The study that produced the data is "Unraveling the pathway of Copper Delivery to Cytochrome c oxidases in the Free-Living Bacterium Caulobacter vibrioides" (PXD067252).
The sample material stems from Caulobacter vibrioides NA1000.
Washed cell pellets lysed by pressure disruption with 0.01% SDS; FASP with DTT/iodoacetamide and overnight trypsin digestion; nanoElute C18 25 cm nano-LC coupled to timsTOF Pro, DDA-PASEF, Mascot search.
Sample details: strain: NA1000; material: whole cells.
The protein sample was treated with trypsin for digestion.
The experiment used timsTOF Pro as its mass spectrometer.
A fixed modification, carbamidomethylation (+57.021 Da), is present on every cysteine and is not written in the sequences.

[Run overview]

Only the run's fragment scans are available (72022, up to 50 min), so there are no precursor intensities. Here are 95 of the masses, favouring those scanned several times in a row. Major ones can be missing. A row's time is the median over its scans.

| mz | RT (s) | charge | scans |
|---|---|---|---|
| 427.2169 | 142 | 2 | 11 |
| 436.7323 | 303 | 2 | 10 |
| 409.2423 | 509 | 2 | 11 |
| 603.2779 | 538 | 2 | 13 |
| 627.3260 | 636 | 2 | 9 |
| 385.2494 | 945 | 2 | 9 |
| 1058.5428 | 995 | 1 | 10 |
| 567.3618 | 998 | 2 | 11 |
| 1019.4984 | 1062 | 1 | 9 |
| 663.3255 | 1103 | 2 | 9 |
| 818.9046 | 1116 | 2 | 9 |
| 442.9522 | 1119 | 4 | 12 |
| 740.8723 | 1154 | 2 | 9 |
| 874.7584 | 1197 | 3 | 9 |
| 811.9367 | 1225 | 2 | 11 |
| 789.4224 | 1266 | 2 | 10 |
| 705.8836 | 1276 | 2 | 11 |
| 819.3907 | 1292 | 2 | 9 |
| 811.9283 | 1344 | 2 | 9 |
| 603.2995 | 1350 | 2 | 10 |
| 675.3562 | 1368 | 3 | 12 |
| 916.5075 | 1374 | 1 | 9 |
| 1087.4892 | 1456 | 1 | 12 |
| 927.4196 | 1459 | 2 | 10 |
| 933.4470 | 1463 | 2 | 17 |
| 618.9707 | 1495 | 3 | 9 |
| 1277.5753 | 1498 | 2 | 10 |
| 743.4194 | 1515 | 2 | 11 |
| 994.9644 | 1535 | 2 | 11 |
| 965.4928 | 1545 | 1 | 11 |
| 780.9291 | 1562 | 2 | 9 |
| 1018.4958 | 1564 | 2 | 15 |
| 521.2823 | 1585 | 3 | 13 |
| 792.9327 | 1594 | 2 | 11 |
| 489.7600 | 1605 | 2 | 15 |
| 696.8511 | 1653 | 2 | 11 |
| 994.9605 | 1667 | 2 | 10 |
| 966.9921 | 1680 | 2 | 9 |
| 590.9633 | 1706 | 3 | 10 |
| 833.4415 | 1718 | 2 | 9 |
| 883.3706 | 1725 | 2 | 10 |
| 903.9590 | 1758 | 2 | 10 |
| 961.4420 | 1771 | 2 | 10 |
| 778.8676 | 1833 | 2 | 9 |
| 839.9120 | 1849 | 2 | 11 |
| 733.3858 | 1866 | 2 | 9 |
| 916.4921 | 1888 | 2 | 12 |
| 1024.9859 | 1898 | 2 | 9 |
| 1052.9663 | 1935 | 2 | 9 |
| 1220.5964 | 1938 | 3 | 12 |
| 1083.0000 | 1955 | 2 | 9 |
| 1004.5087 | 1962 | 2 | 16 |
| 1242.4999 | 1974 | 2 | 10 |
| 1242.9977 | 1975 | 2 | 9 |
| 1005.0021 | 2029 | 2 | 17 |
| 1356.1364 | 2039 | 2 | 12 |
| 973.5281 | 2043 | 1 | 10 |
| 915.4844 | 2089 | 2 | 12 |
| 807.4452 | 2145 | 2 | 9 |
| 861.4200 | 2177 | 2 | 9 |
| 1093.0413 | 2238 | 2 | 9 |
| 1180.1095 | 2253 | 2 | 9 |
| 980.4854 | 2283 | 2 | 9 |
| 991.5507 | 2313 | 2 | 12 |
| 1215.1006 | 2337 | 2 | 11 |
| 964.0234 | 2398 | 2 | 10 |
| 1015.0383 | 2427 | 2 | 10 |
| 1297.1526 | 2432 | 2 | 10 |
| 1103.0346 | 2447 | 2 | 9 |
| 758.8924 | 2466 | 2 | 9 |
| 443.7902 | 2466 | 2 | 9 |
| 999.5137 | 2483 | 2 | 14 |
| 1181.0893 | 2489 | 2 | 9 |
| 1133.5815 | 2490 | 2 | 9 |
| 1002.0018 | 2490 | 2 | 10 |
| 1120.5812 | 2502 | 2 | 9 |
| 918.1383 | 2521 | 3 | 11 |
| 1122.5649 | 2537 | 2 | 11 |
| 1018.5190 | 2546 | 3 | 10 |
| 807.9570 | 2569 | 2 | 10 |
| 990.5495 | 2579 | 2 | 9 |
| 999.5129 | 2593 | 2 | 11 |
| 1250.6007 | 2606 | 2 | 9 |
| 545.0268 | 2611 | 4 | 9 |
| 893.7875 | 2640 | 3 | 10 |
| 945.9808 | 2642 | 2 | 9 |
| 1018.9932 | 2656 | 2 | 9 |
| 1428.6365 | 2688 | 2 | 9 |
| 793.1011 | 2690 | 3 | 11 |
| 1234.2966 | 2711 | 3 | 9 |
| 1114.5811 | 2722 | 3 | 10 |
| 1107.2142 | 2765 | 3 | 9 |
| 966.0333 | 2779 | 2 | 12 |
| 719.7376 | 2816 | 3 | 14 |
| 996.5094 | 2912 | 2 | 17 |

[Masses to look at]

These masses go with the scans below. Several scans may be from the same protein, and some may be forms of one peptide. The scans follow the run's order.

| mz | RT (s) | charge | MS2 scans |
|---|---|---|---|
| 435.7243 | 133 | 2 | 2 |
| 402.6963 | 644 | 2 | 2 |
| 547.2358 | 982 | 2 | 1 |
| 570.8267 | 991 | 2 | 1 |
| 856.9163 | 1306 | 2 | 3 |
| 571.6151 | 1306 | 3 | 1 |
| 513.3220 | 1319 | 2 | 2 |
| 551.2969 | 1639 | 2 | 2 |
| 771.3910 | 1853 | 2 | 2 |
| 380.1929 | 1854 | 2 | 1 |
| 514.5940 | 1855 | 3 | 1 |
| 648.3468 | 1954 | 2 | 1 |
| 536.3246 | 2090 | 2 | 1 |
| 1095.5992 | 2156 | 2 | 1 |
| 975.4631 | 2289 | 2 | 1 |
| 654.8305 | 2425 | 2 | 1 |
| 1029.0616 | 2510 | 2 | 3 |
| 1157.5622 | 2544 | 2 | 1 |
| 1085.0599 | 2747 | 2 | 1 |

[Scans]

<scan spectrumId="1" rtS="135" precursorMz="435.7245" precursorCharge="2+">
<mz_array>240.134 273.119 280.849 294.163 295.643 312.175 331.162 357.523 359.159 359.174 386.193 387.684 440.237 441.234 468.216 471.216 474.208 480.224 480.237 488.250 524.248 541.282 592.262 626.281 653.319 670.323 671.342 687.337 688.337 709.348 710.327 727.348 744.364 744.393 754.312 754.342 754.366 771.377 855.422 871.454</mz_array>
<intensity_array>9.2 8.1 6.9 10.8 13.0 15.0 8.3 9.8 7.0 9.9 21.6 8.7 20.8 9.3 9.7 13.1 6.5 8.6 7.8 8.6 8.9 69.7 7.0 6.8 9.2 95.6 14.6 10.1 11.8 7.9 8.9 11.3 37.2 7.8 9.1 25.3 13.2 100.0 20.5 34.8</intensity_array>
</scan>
Match: VTETQHR
Assignment confidence: 99%
From: ORF6N domain protein (CCNA_03466, A0A0H3CDC7)
Marked peaks: 312.175 [y(2)] | 386.193 [y(6) 2+] | 440.237 [y(3)] | 524.248 [y(4)-NH3] | 541.282 [y(4)] | 670.323 [y(5)] | 754.342 [y(6)-NH3] | 771.377 [y(6)]

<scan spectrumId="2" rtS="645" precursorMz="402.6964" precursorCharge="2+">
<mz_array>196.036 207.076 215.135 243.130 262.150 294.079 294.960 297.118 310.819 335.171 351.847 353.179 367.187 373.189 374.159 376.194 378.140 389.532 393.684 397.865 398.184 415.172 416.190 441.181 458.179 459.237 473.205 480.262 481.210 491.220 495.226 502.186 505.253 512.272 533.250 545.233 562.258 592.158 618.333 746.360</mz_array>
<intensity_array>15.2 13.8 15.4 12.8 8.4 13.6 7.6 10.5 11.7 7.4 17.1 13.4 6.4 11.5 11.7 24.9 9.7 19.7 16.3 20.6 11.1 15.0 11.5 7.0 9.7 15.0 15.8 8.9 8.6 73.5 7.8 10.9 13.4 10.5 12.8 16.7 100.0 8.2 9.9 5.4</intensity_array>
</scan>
Match: ELADNSR
Assignment confidence: 99%
From: PAS-containing EAL phosphodiesterase (CCNA_01140, A0A0H3C782)
Marked peaks: 262.150 [y(2)] | 376.194 [y(3)] | 473.205 [y(4)-H2O] | 491.220 [y(4)] | 545.233 [y(5)-NH3] | 562.258 [y(5)]

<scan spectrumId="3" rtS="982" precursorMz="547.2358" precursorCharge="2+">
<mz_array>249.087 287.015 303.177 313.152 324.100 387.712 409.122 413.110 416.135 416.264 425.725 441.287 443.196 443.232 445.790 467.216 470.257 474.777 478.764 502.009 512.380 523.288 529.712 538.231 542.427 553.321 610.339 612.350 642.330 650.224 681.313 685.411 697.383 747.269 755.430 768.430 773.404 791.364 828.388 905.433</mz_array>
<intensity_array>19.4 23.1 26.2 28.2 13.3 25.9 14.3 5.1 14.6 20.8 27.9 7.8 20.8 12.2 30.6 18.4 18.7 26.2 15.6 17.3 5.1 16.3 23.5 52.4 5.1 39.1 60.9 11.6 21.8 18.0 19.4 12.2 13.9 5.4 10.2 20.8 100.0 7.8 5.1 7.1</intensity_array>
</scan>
Match: CCYGHLAGR
Assignment confidence: 99%
From: ArsR-family transcriptional regulator (CCNA_03166, A0A0H3CCF6)
Marked peaks: 303.177 [y(3)] | 416.264 [y(4)] | 467.216 [y(8) 2+] | 538.231 [precursor-H2O 2+] | 553.321 [y(5)] | 610.339 [y(6)] | 773.404 [y(7)]

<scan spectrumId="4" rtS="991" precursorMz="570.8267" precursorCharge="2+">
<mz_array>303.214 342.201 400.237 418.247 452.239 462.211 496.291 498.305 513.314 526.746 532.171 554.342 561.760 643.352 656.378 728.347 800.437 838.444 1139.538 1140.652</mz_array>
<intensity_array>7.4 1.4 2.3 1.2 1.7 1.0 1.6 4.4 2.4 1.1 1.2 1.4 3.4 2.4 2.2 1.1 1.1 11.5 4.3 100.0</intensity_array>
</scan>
Match: DLIRPAGDKR
Assignment confidence: 99%
From: ArsR-family transcriptional regulator (CCNA_03166, A0A0H3CCF6)
Marked peaks: 303.214 [y(2)] | 342.201 [b(3)] | 400.237 [y(7) 2+] | 418.247 [y(3)] | 498.305 [b(4)] | 513.314 [y(9) 2+] | 643.352 [y(6)] | 838.444 [b(8)] | 1140.652 [precursor]

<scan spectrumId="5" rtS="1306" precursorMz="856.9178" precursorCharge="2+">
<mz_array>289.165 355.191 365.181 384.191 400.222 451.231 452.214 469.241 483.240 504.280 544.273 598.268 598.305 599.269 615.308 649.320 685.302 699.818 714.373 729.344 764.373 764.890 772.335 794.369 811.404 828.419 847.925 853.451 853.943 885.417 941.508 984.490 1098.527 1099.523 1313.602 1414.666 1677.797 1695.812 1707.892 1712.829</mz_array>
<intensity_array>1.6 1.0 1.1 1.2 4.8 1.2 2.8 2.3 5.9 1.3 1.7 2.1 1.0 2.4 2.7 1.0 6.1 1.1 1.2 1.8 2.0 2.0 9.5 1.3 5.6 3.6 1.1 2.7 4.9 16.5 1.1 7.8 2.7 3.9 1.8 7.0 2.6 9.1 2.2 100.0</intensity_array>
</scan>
Match: ANLTSQNVISSDGHGGR
Assignment confidence: 99%
From: ORF6N domain protein (CCNA_03466, A0A0H3CDC7)
Marked peaks: 289.165 [y(3)] | 400.222 [b(4)] | 469.241 [b(5)-H2O] | 483.240 [y(5)] | 598.268 [y(6)] | 615.308 [b(6)] | 685.302 [y(7)] | 729.344 [b(7)] | 764.373 [y(15) 2+] | 772.335 [y(8)] | 811.404 [b(8)-NH3] | 828.419 [b(8)] | 847.925 [precursor-H2O 2+] | 885.417 [y(9)] | 941.508 [b(9)] | 984.490 [y(10)] | 1098.527 [y(11)] | 1313.602 [y(13)] | 1414.666 [y(14)] | 1712.829 [precursor]

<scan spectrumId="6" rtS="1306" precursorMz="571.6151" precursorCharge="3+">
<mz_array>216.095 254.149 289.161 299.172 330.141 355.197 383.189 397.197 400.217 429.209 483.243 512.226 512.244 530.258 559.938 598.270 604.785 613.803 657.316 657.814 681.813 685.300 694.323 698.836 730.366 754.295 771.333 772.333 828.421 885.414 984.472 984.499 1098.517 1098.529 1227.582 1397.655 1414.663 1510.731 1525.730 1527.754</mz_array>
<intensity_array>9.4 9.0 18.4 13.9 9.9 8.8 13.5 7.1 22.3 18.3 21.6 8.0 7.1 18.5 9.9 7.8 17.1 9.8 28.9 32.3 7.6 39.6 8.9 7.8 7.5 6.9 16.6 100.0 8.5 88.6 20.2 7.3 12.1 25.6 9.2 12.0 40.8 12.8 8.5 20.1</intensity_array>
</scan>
Same neutral mass as scan 5, in a different charge state and at about the same time. The peaks in common include scan 5's y(3), y(5), y(6), y(7), y(8), y(9), y(11) and y(14).
Match: ANLTSQNVISSDGHGGR
Assignment confidence: 99%
From: ORF6N domain protein (CCNA_03466, A0A0H3CDC7)
Marked peaks: 289.161 [y(3)] | 299.172 [b(3)] | 330.141 [internal SQN] | 383.189 [b(4)-NH3] | 400.217 [b(4)] | 429.209 [internal SQNV] | 483.243 [y(5)] | 598.270 [y(6)] | 604.785 [y(12)-H2O 2+] | 613.803 [y(12) 2+] | 657.316 [y(13) 2+] | 657.814 [y(13) 2+ iso1] | 685.300 [y(7)] | 698.836 [y(14)-H2O 2+] | 772.333 [y(8)] | 828.421 [b(8)] | 885.414 [y(9)] | 1098.529 [y(11)] | 1397.655 [y(14)-NH3] | 1414.663 [y(14)] | 1510.731 [y(15)-NH3] | 1527.754 [y(15)]

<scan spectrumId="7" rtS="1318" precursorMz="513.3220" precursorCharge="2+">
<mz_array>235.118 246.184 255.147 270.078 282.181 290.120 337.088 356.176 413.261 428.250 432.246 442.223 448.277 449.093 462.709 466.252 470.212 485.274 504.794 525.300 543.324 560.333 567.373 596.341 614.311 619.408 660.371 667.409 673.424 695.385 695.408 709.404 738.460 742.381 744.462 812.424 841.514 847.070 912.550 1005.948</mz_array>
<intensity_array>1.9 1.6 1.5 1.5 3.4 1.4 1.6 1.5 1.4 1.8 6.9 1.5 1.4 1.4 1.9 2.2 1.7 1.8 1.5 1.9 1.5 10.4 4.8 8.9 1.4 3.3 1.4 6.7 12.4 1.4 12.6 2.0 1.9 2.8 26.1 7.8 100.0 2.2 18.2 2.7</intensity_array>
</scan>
Match: IAPAIKDAVK
Assignment confidence: 99%
From: Colicin V production protein CvpA (CCNA_01731, A0A0H3CA62)
Marked peaks: 246.184 [y(2)] | 282.181 [b(3)] | 428.250 [internal AIKD] | 432.246 [y(4)] | 525.300 [internal PAIKD] | 596.341 [internal PAIKDA] | 673.424 [y(6)] | 744.462 [y(7)] | 841.514 [y(8)] | 912.550 [y(9)]

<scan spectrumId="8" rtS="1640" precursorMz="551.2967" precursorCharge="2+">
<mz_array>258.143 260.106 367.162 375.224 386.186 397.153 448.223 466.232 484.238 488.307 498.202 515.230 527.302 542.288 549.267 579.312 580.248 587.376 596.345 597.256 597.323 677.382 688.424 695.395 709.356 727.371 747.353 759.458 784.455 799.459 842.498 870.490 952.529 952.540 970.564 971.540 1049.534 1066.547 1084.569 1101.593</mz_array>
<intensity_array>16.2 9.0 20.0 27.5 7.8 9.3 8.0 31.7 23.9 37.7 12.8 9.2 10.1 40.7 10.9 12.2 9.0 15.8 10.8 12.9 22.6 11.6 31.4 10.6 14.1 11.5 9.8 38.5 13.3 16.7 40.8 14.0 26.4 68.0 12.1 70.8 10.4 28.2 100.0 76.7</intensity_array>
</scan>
Match: RNLDDLVEK
Assignment confidence: 90%
From: Colicin V production protein CvpA (CCNA_01731, A0A0H3CA62)
Marked peaks: 258.143 [y(2)-H2O] | 375.224 [y(3)] | 488.307 [y(4)] | 542.288 [precursor-H2O 2+] | 597.256 [b(5)-NH3] | 709.356 [b(6)-H2O] | 727.371 [b(6)] | 1101.593 [precursor]

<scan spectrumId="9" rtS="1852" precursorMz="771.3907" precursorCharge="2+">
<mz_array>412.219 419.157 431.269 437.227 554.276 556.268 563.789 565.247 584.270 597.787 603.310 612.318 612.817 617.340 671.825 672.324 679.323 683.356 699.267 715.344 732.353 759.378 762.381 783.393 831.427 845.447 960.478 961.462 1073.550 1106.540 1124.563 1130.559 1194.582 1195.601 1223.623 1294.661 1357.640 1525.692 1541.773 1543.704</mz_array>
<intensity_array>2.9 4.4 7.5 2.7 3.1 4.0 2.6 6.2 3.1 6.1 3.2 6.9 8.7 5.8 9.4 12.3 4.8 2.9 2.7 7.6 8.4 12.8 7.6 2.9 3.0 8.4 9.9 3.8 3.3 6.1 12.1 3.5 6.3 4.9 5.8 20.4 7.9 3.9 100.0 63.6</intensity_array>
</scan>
Match: KAPDGSNLPGLMDAR
Assignment confidence: 90%
From: ORF6N domain protein (CCNA_03466, A0A0H3CDC7)
Marked peaks: 412.219 [b(4)] | 556.268 [b(6)] | 671.825 [y(13) 2+] | 672.324 [y(13) 2+ iso1] | 759.378 [y(7)] | 762.381 [precursor-H2O 2+] | 783.393 [b(8)] | 1073.550 [y(10)] | 1130.559 [y(11)] | 1541.773 [precursor]

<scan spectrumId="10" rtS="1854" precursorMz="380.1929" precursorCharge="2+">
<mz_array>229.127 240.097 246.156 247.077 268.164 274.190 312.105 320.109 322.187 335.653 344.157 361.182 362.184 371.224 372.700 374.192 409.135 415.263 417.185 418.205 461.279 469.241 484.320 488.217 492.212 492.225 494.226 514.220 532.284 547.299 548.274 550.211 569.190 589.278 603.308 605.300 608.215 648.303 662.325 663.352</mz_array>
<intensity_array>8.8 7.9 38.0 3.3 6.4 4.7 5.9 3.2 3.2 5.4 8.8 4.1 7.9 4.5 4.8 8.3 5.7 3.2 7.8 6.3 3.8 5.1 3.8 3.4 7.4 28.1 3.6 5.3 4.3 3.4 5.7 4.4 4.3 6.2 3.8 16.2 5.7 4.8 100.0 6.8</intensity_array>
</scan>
Match: PGLMDAR
Assignment confidence: 99%
From: ORF6N domain protein (CCNA_03466, A0A0H3CDC7)
Marked peaks: 229.127 [y(2)-NH3] | 246.156 [y(2)] | 268.164 [b(3)] | 344.157 [y(3)-NH3] | 361.182 [y(3)] | 492.225 [y(4)] | 605.300 [y(5)] | 662.325 [y(6)]

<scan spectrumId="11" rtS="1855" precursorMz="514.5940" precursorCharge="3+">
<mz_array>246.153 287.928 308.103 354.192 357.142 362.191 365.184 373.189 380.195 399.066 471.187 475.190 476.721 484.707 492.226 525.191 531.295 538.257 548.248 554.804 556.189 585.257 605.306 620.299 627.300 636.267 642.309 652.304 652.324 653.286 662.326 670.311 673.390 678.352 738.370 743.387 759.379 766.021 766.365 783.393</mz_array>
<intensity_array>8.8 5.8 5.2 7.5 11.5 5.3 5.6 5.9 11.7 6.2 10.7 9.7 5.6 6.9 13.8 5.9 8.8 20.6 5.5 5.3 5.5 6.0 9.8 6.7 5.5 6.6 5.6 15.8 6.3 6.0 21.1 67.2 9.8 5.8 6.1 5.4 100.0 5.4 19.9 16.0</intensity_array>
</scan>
Against scan 10, this peptide measures about 782.39 Da heavier. Recurring here: scan 10's y(2), y(4), y(5) and y(6).
Match: KAPDGSNLPGLMDAR
Assignment confidence: 90%
From: ORF6N domain protein (CCNA_03466, A0A0H3CDC7)
Marked peaks: 246.153 [y(2)] | 380.195 [y(7) 2+] | 475.190 [y(4)-NH3] | 492.226 [y(4)] | 538.257 [b(6)-H2O] | 605.306 [y(5)] | 652.304 [b(7)-H2O] | 653.286 [b(7)-NH3] | 662.326 [y(6)] | 670.311 [b(7)] | 759.379 [y(7)] | 766.365 [b(8)-NH3] | 783.393 [b(8)]

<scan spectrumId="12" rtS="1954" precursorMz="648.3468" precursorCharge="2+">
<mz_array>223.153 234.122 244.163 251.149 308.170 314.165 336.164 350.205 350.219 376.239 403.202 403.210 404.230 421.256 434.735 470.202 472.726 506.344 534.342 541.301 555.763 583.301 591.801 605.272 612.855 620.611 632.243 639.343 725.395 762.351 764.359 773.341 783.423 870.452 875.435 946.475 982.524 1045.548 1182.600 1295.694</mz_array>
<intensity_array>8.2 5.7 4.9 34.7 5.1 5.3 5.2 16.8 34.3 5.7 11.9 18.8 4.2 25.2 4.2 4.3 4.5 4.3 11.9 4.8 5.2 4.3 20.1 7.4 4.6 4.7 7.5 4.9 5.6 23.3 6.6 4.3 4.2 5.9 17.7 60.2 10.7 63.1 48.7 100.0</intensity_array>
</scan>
Match: LHVAIIMDGNGR
Assignment confidence: 99%
From: Isoprenyl transferase (uppS, Q9A707)
Marked peaks: 223.153 [a(2)] | 251.149 [b(2)] | 308.170 [internal HVA] | 350.219 [b(3)] | 403.202 [y(4)] | 421.256 [b(4)] | 506.344 [a(5)] | 534.342 [b(5)] | 591.801 [y(11) 2+] | 632.243 [y(6)-NH3] | 639.343 [precursor-H2O 2+] | 762.351 [y(7)] | 875.435 [y(8)] | 946.475 [y(9)] | 1045.548 [y(10)] | 1182.600 [y(11)]

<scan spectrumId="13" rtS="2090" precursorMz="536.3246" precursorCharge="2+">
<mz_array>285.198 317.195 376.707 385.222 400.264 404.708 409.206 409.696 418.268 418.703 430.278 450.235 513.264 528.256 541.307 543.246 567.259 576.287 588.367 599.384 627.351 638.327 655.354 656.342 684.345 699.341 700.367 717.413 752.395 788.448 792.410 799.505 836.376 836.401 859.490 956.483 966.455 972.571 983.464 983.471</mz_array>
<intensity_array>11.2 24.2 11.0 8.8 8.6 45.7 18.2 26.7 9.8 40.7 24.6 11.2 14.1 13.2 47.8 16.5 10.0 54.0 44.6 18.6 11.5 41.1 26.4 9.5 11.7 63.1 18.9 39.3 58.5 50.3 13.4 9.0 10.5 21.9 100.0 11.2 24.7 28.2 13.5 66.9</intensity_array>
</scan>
Match: VLAAEGLASLK
Assignment confidence: 99%
From: ORF6N domain protein (CCNA_03466, A0A0H3CDC7)
Marked peaks: 418.268 [y(4)] | 541.307 [b(6)] | 588.367 [y(6)] | 717.413 [y(7)] | 788.448 [y(8)] | 859.490 [y(9)] | 972.571 [y(10)]

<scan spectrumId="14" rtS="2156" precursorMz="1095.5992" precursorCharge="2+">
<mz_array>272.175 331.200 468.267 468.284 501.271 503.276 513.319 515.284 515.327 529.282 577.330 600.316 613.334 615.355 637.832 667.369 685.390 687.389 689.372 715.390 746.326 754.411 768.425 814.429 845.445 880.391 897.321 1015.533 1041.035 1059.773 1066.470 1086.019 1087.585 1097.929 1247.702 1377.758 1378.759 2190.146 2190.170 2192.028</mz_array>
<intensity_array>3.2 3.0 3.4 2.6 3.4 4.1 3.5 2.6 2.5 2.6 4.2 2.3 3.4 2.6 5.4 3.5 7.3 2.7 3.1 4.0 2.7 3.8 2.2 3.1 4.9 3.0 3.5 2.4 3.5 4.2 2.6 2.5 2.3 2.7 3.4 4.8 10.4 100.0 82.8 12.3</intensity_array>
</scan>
Match: ISAAVTAAQPAGPPLSASSLQPR
Assignment confidence: 90%
From: PAS-containing EAL phosphodiesterase (CCNA_01140, A0A0H3C782)
Marked peaks: 272.175 [y(2)] | 513.319 [y(4)] | 667.369 [b(8)-H2O] | 685.390 [b(8)] | 687.389 [y(6)] | 689.372 [y(14) 2+] | 845.445 [y(8)] | 1377.758 [y(14)]

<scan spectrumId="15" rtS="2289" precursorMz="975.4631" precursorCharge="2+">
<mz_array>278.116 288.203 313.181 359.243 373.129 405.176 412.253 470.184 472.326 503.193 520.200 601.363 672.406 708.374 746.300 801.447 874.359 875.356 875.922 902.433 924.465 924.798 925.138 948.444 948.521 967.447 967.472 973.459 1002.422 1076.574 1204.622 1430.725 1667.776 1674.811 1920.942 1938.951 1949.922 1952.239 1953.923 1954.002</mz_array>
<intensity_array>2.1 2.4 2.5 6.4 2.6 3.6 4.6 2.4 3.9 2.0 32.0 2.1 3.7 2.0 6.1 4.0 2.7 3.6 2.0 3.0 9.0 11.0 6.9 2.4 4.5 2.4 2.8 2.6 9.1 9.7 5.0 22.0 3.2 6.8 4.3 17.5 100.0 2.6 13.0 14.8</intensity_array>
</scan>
Match: FEQDPEGAQFEAEIAIR
Assignment confidence: 99%
From: Tellurium resistance protein terB (CCNA_03795, A0A0H3CCK0)
Marked peaks: 288.203 [y(2)] | 359.243 [y(3)] | 405.176 [b(3)] | 472.326 [y(4)] | 520.200 [b(4)] | 601.363 [y(5)] | 672.406 [y(6)] | 746.300 [b(6)] | 801.447 [y(7)] | 874.359 [b(8)] | 948.521 [y(8)] | 1002.422 [b(9)] | 1076.574 [y(9)] | 1204.622 [y(11)] | 1430.725 [y(13)] | 1949.922 [precursor]

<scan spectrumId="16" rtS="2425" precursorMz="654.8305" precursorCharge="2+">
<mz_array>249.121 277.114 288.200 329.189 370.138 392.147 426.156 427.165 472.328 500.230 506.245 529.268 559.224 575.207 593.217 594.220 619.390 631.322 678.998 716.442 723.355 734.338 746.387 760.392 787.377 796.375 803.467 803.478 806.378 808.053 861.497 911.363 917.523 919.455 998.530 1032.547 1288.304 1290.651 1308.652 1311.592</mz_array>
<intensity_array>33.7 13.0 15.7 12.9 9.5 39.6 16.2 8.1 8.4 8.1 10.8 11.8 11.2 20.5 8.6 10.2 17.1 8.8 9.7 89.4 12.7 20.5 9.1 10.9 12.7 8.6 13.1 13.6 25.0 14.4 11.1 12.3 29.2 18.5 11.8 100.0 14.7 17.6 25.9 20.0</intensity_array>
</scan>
Match: FEDGGSPFALIR
Assignment confidence: 99%
From: PAS-containing EAL phosphodiesterase (CCNA_01140, A0A0H3C782)
Marked peaks: 249.121 [a(2)] | 277.114 [b(2)] | 288.200 [y(2)] | 392.147 [b(3)] | 472.328 [y(4)] | 575.207 [b(6)-H2O] | 593.217 [b(6)] | 619.390 [y(5)] | 716.442 [y(6)] | 803.478 [y(7)] | 917.523 [y(9)] | 1032.547 [y(10)] | 1308.652 [precursor]

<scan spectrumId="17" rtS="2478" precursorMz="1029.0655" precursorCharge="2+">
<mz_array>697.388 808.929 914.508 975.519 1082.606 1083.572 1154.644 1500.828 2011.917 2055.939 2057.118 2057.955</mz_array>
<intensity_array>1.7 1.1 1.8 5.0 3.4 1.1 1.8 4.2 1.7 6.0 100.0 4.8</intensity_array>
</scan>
Match: TNLIDPIHAPAPPAVFEVR
Assignment confidence: 60%
From: ORF6N domain protein (CCNA_03466, A0A0H3CDC7), if the peptide is right
Marked peaks: 914.508 [y(8)] | 975.519 [b(9)] | 1082.606 [y(10)] | 1500.828 [y(14)] | 2057.118 [precursor]

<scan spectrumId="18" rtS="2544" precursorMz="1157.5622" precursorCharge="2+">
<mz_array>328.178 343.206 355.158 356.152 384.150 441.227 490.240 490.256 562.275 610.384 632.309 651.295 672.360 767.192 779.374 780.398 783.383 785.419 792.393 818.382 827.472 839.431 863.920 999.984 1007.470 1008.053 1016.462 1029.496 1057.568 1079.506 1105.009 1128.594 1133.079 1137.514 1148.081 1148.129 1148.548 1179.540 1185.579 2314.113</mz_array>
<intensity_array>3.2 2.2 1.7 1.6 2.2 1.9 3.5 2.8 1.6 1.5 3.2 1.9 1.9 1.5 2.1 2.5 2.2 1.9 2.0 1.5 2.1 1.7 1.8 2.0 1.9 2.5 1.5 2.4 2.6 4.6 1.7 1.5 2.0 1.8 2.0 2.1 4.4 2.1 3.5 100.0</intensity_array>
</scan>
Match: AEGPPVEVGIWYPTDAAASPMR
Assignment confidence: 60%
From: Alpha/beta hydrolase family protein (CCNA_03134, A0A0H3CAU8), if the peptide is right
Marked peaks: 355.158 [b(4)] | 490.240 [y(4)] | 632.309 [y(6)] | 779.374 [b(8)] | 818.382 [y(8)] | 1016.462 [y(10)] | 1148.548 [precursor-H2O 2+] | 1179.540 [y(11)]

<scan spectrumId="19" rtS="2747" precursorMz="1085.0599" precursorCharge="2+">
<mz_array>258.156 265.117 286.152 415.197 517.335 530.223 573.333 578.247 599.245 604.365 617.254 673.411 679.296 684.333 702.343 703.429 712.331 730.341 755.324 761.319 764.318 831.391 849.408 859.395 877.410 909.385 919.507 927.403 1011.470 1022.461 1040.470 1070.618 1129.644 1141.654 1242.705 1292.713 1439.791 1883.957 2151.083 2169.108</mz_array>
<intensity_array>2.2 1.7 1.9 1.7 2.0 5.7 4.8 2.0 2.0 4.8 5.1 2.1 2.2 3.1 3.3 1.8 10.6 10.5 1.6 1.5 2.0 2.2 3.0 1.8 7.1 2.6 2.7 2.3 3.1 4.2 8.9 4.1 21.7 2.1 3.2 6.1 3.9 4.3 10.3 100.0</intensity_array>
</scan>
Match: WVEDSIFYPLSEVSGTVLK
Assignment confidence: 99%
From: Colicin V production protein CvpA (CCNA_01731, A0A0H3CA62)
Marked peaks: 258.156 [a(2)] | 286.152 [b(2)] | 415.197 [b(3)] | 517.335 [y(5)] | 530.223 [b(4)] | 599.245 [b(5)-H2O] | 604.365 [y(6)] | 617.254 [b(5)] | 702.343 [a(6)] | 703.429 [y(7)] | 712.331 [b(6)-H2O] | 730.341 [b(6)] | 849.408 [a(7)] | 859.395 [b(7)-H2O] | 877.410 [b(7)] | 919.507 [y(9)] | 1022.461 [b(8)-H2O] | 1040.470 [b(8)] | 1129.644 [y(11)] | 1292.713 [y(12)] | 1439.791 [y(13)] | 1883.957 [y(17)] | 2169.108 [precursor]

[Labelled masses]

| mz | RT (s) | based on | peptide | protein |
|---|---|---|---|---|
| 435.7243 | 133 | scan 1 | VTETQHR | ORF6N domain protein (A0A0H3CDC7) |
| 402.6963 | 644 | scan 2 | ELADNSR | PAS-containing EAL phosphodiesterase (A0A0H3C782) |
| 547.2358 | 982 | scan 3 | CCYGHLAGR | ArsR-family transcriptional regulator (A0A0H3CCF6) |
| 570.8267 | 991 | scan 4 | DLIRPAGDKR | ArsR-family transcriptional regulator (A0A0H3CCF6) |
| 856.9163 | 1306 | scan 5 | ANLTSQNVISSDGHGGR | ORF6N domain protein (A0A0H3CDC7) |
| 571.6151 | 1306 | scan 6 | ANLTSQNVISSDGHGGR | ORF6N domain protein (A0A0H3CDC7) |
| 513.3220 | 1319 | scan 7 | IAPAIKDAVK | Colicin V production protein CvpA (A0A0H3CA62) |
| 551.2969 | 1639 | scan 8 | RNLDDLVEK | Colicin V production protein CvpA (A0A0H3CA62) |
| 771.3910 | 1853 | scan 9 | KAPDGSNLPGLMDAR | ORF6N domain protein (A0A0H3CDC7) |
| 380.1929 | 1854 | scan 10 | PGLMDAR | ORF6N domain protein (A0A0H3CDC7) |
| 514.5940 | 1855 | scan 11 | KAPDGSNLPGLMDAR | ORF6N domain protein (A0A0H3CDC7) |
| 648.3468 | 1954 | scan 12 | LHVAIIMDGNGR | uppS |
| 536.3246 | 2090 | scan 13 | VLAAEGLASLK | ORF6N domain protein (A0A0H3CDC7) |
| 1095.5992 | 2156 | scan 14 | ISAAVTAAQPAGPPLSASSLQPR | PAS-containing EAL phosphodiesterase (A0A0H3C782) |
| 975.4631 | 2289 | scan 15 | FEQDPEGAQFEAEIAIR | Tellurium resistance protein terB (A0A0H3CCK0) |
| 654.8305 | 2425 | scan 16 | FEDGGSPFALIR | PAS-containing EAL phosphodiesterase (A0A0H3C782) |
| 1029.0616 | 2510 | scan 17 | TNLIDPIHAPAPPAVFEVR (uncertain) | ORF6N domain protein (A0A0H3CDC7), if the peptide is right |
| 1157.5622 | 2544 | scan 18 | AEGPPVEVGIWYPTDAAASPMR (uncertain) | Alpha/beta hydrolase family protein (A0A0H3CAU8), if the peptide is right |
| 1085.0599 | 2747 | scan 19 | WVEDSIFYPLSEVSGTVLK | Colicin V production protein CvpA (A0A0H3CA62) |

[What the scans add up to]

- Scans 1, 5, 6, 9, 10, 11 and 13: 5 peptides of ORF6N domain protein (CCNA_03466, A0A0H3CDC7). These scans cover residues 65-81, 122-136, 179-189 and 224-230 of its 267 residues. Scan 17 may belong here too.
- Scans 2, 14 and 16: 3 peptides of PAS-containing EAL phosphodiesterase (CCNA_01140, A0A0H3C782). These scans cover residues 104-126, 314-325 and 452-458 of its 535 residues.
- Scans 3 and 4: 2 peptides of ArsR-family transcriptional regulator (CCNA_03166, A0A0H3CCF6). These scans cover residues 110-118 and 131-140 of its 234 residues.
- Scans 7, 8 and 19: 3 peptides of Colicin V production protein CvpA (CCNA_01731, A0A0H3CA62). These scans cover residues 133-151, 164-173 and 195-203 of its 205 residues.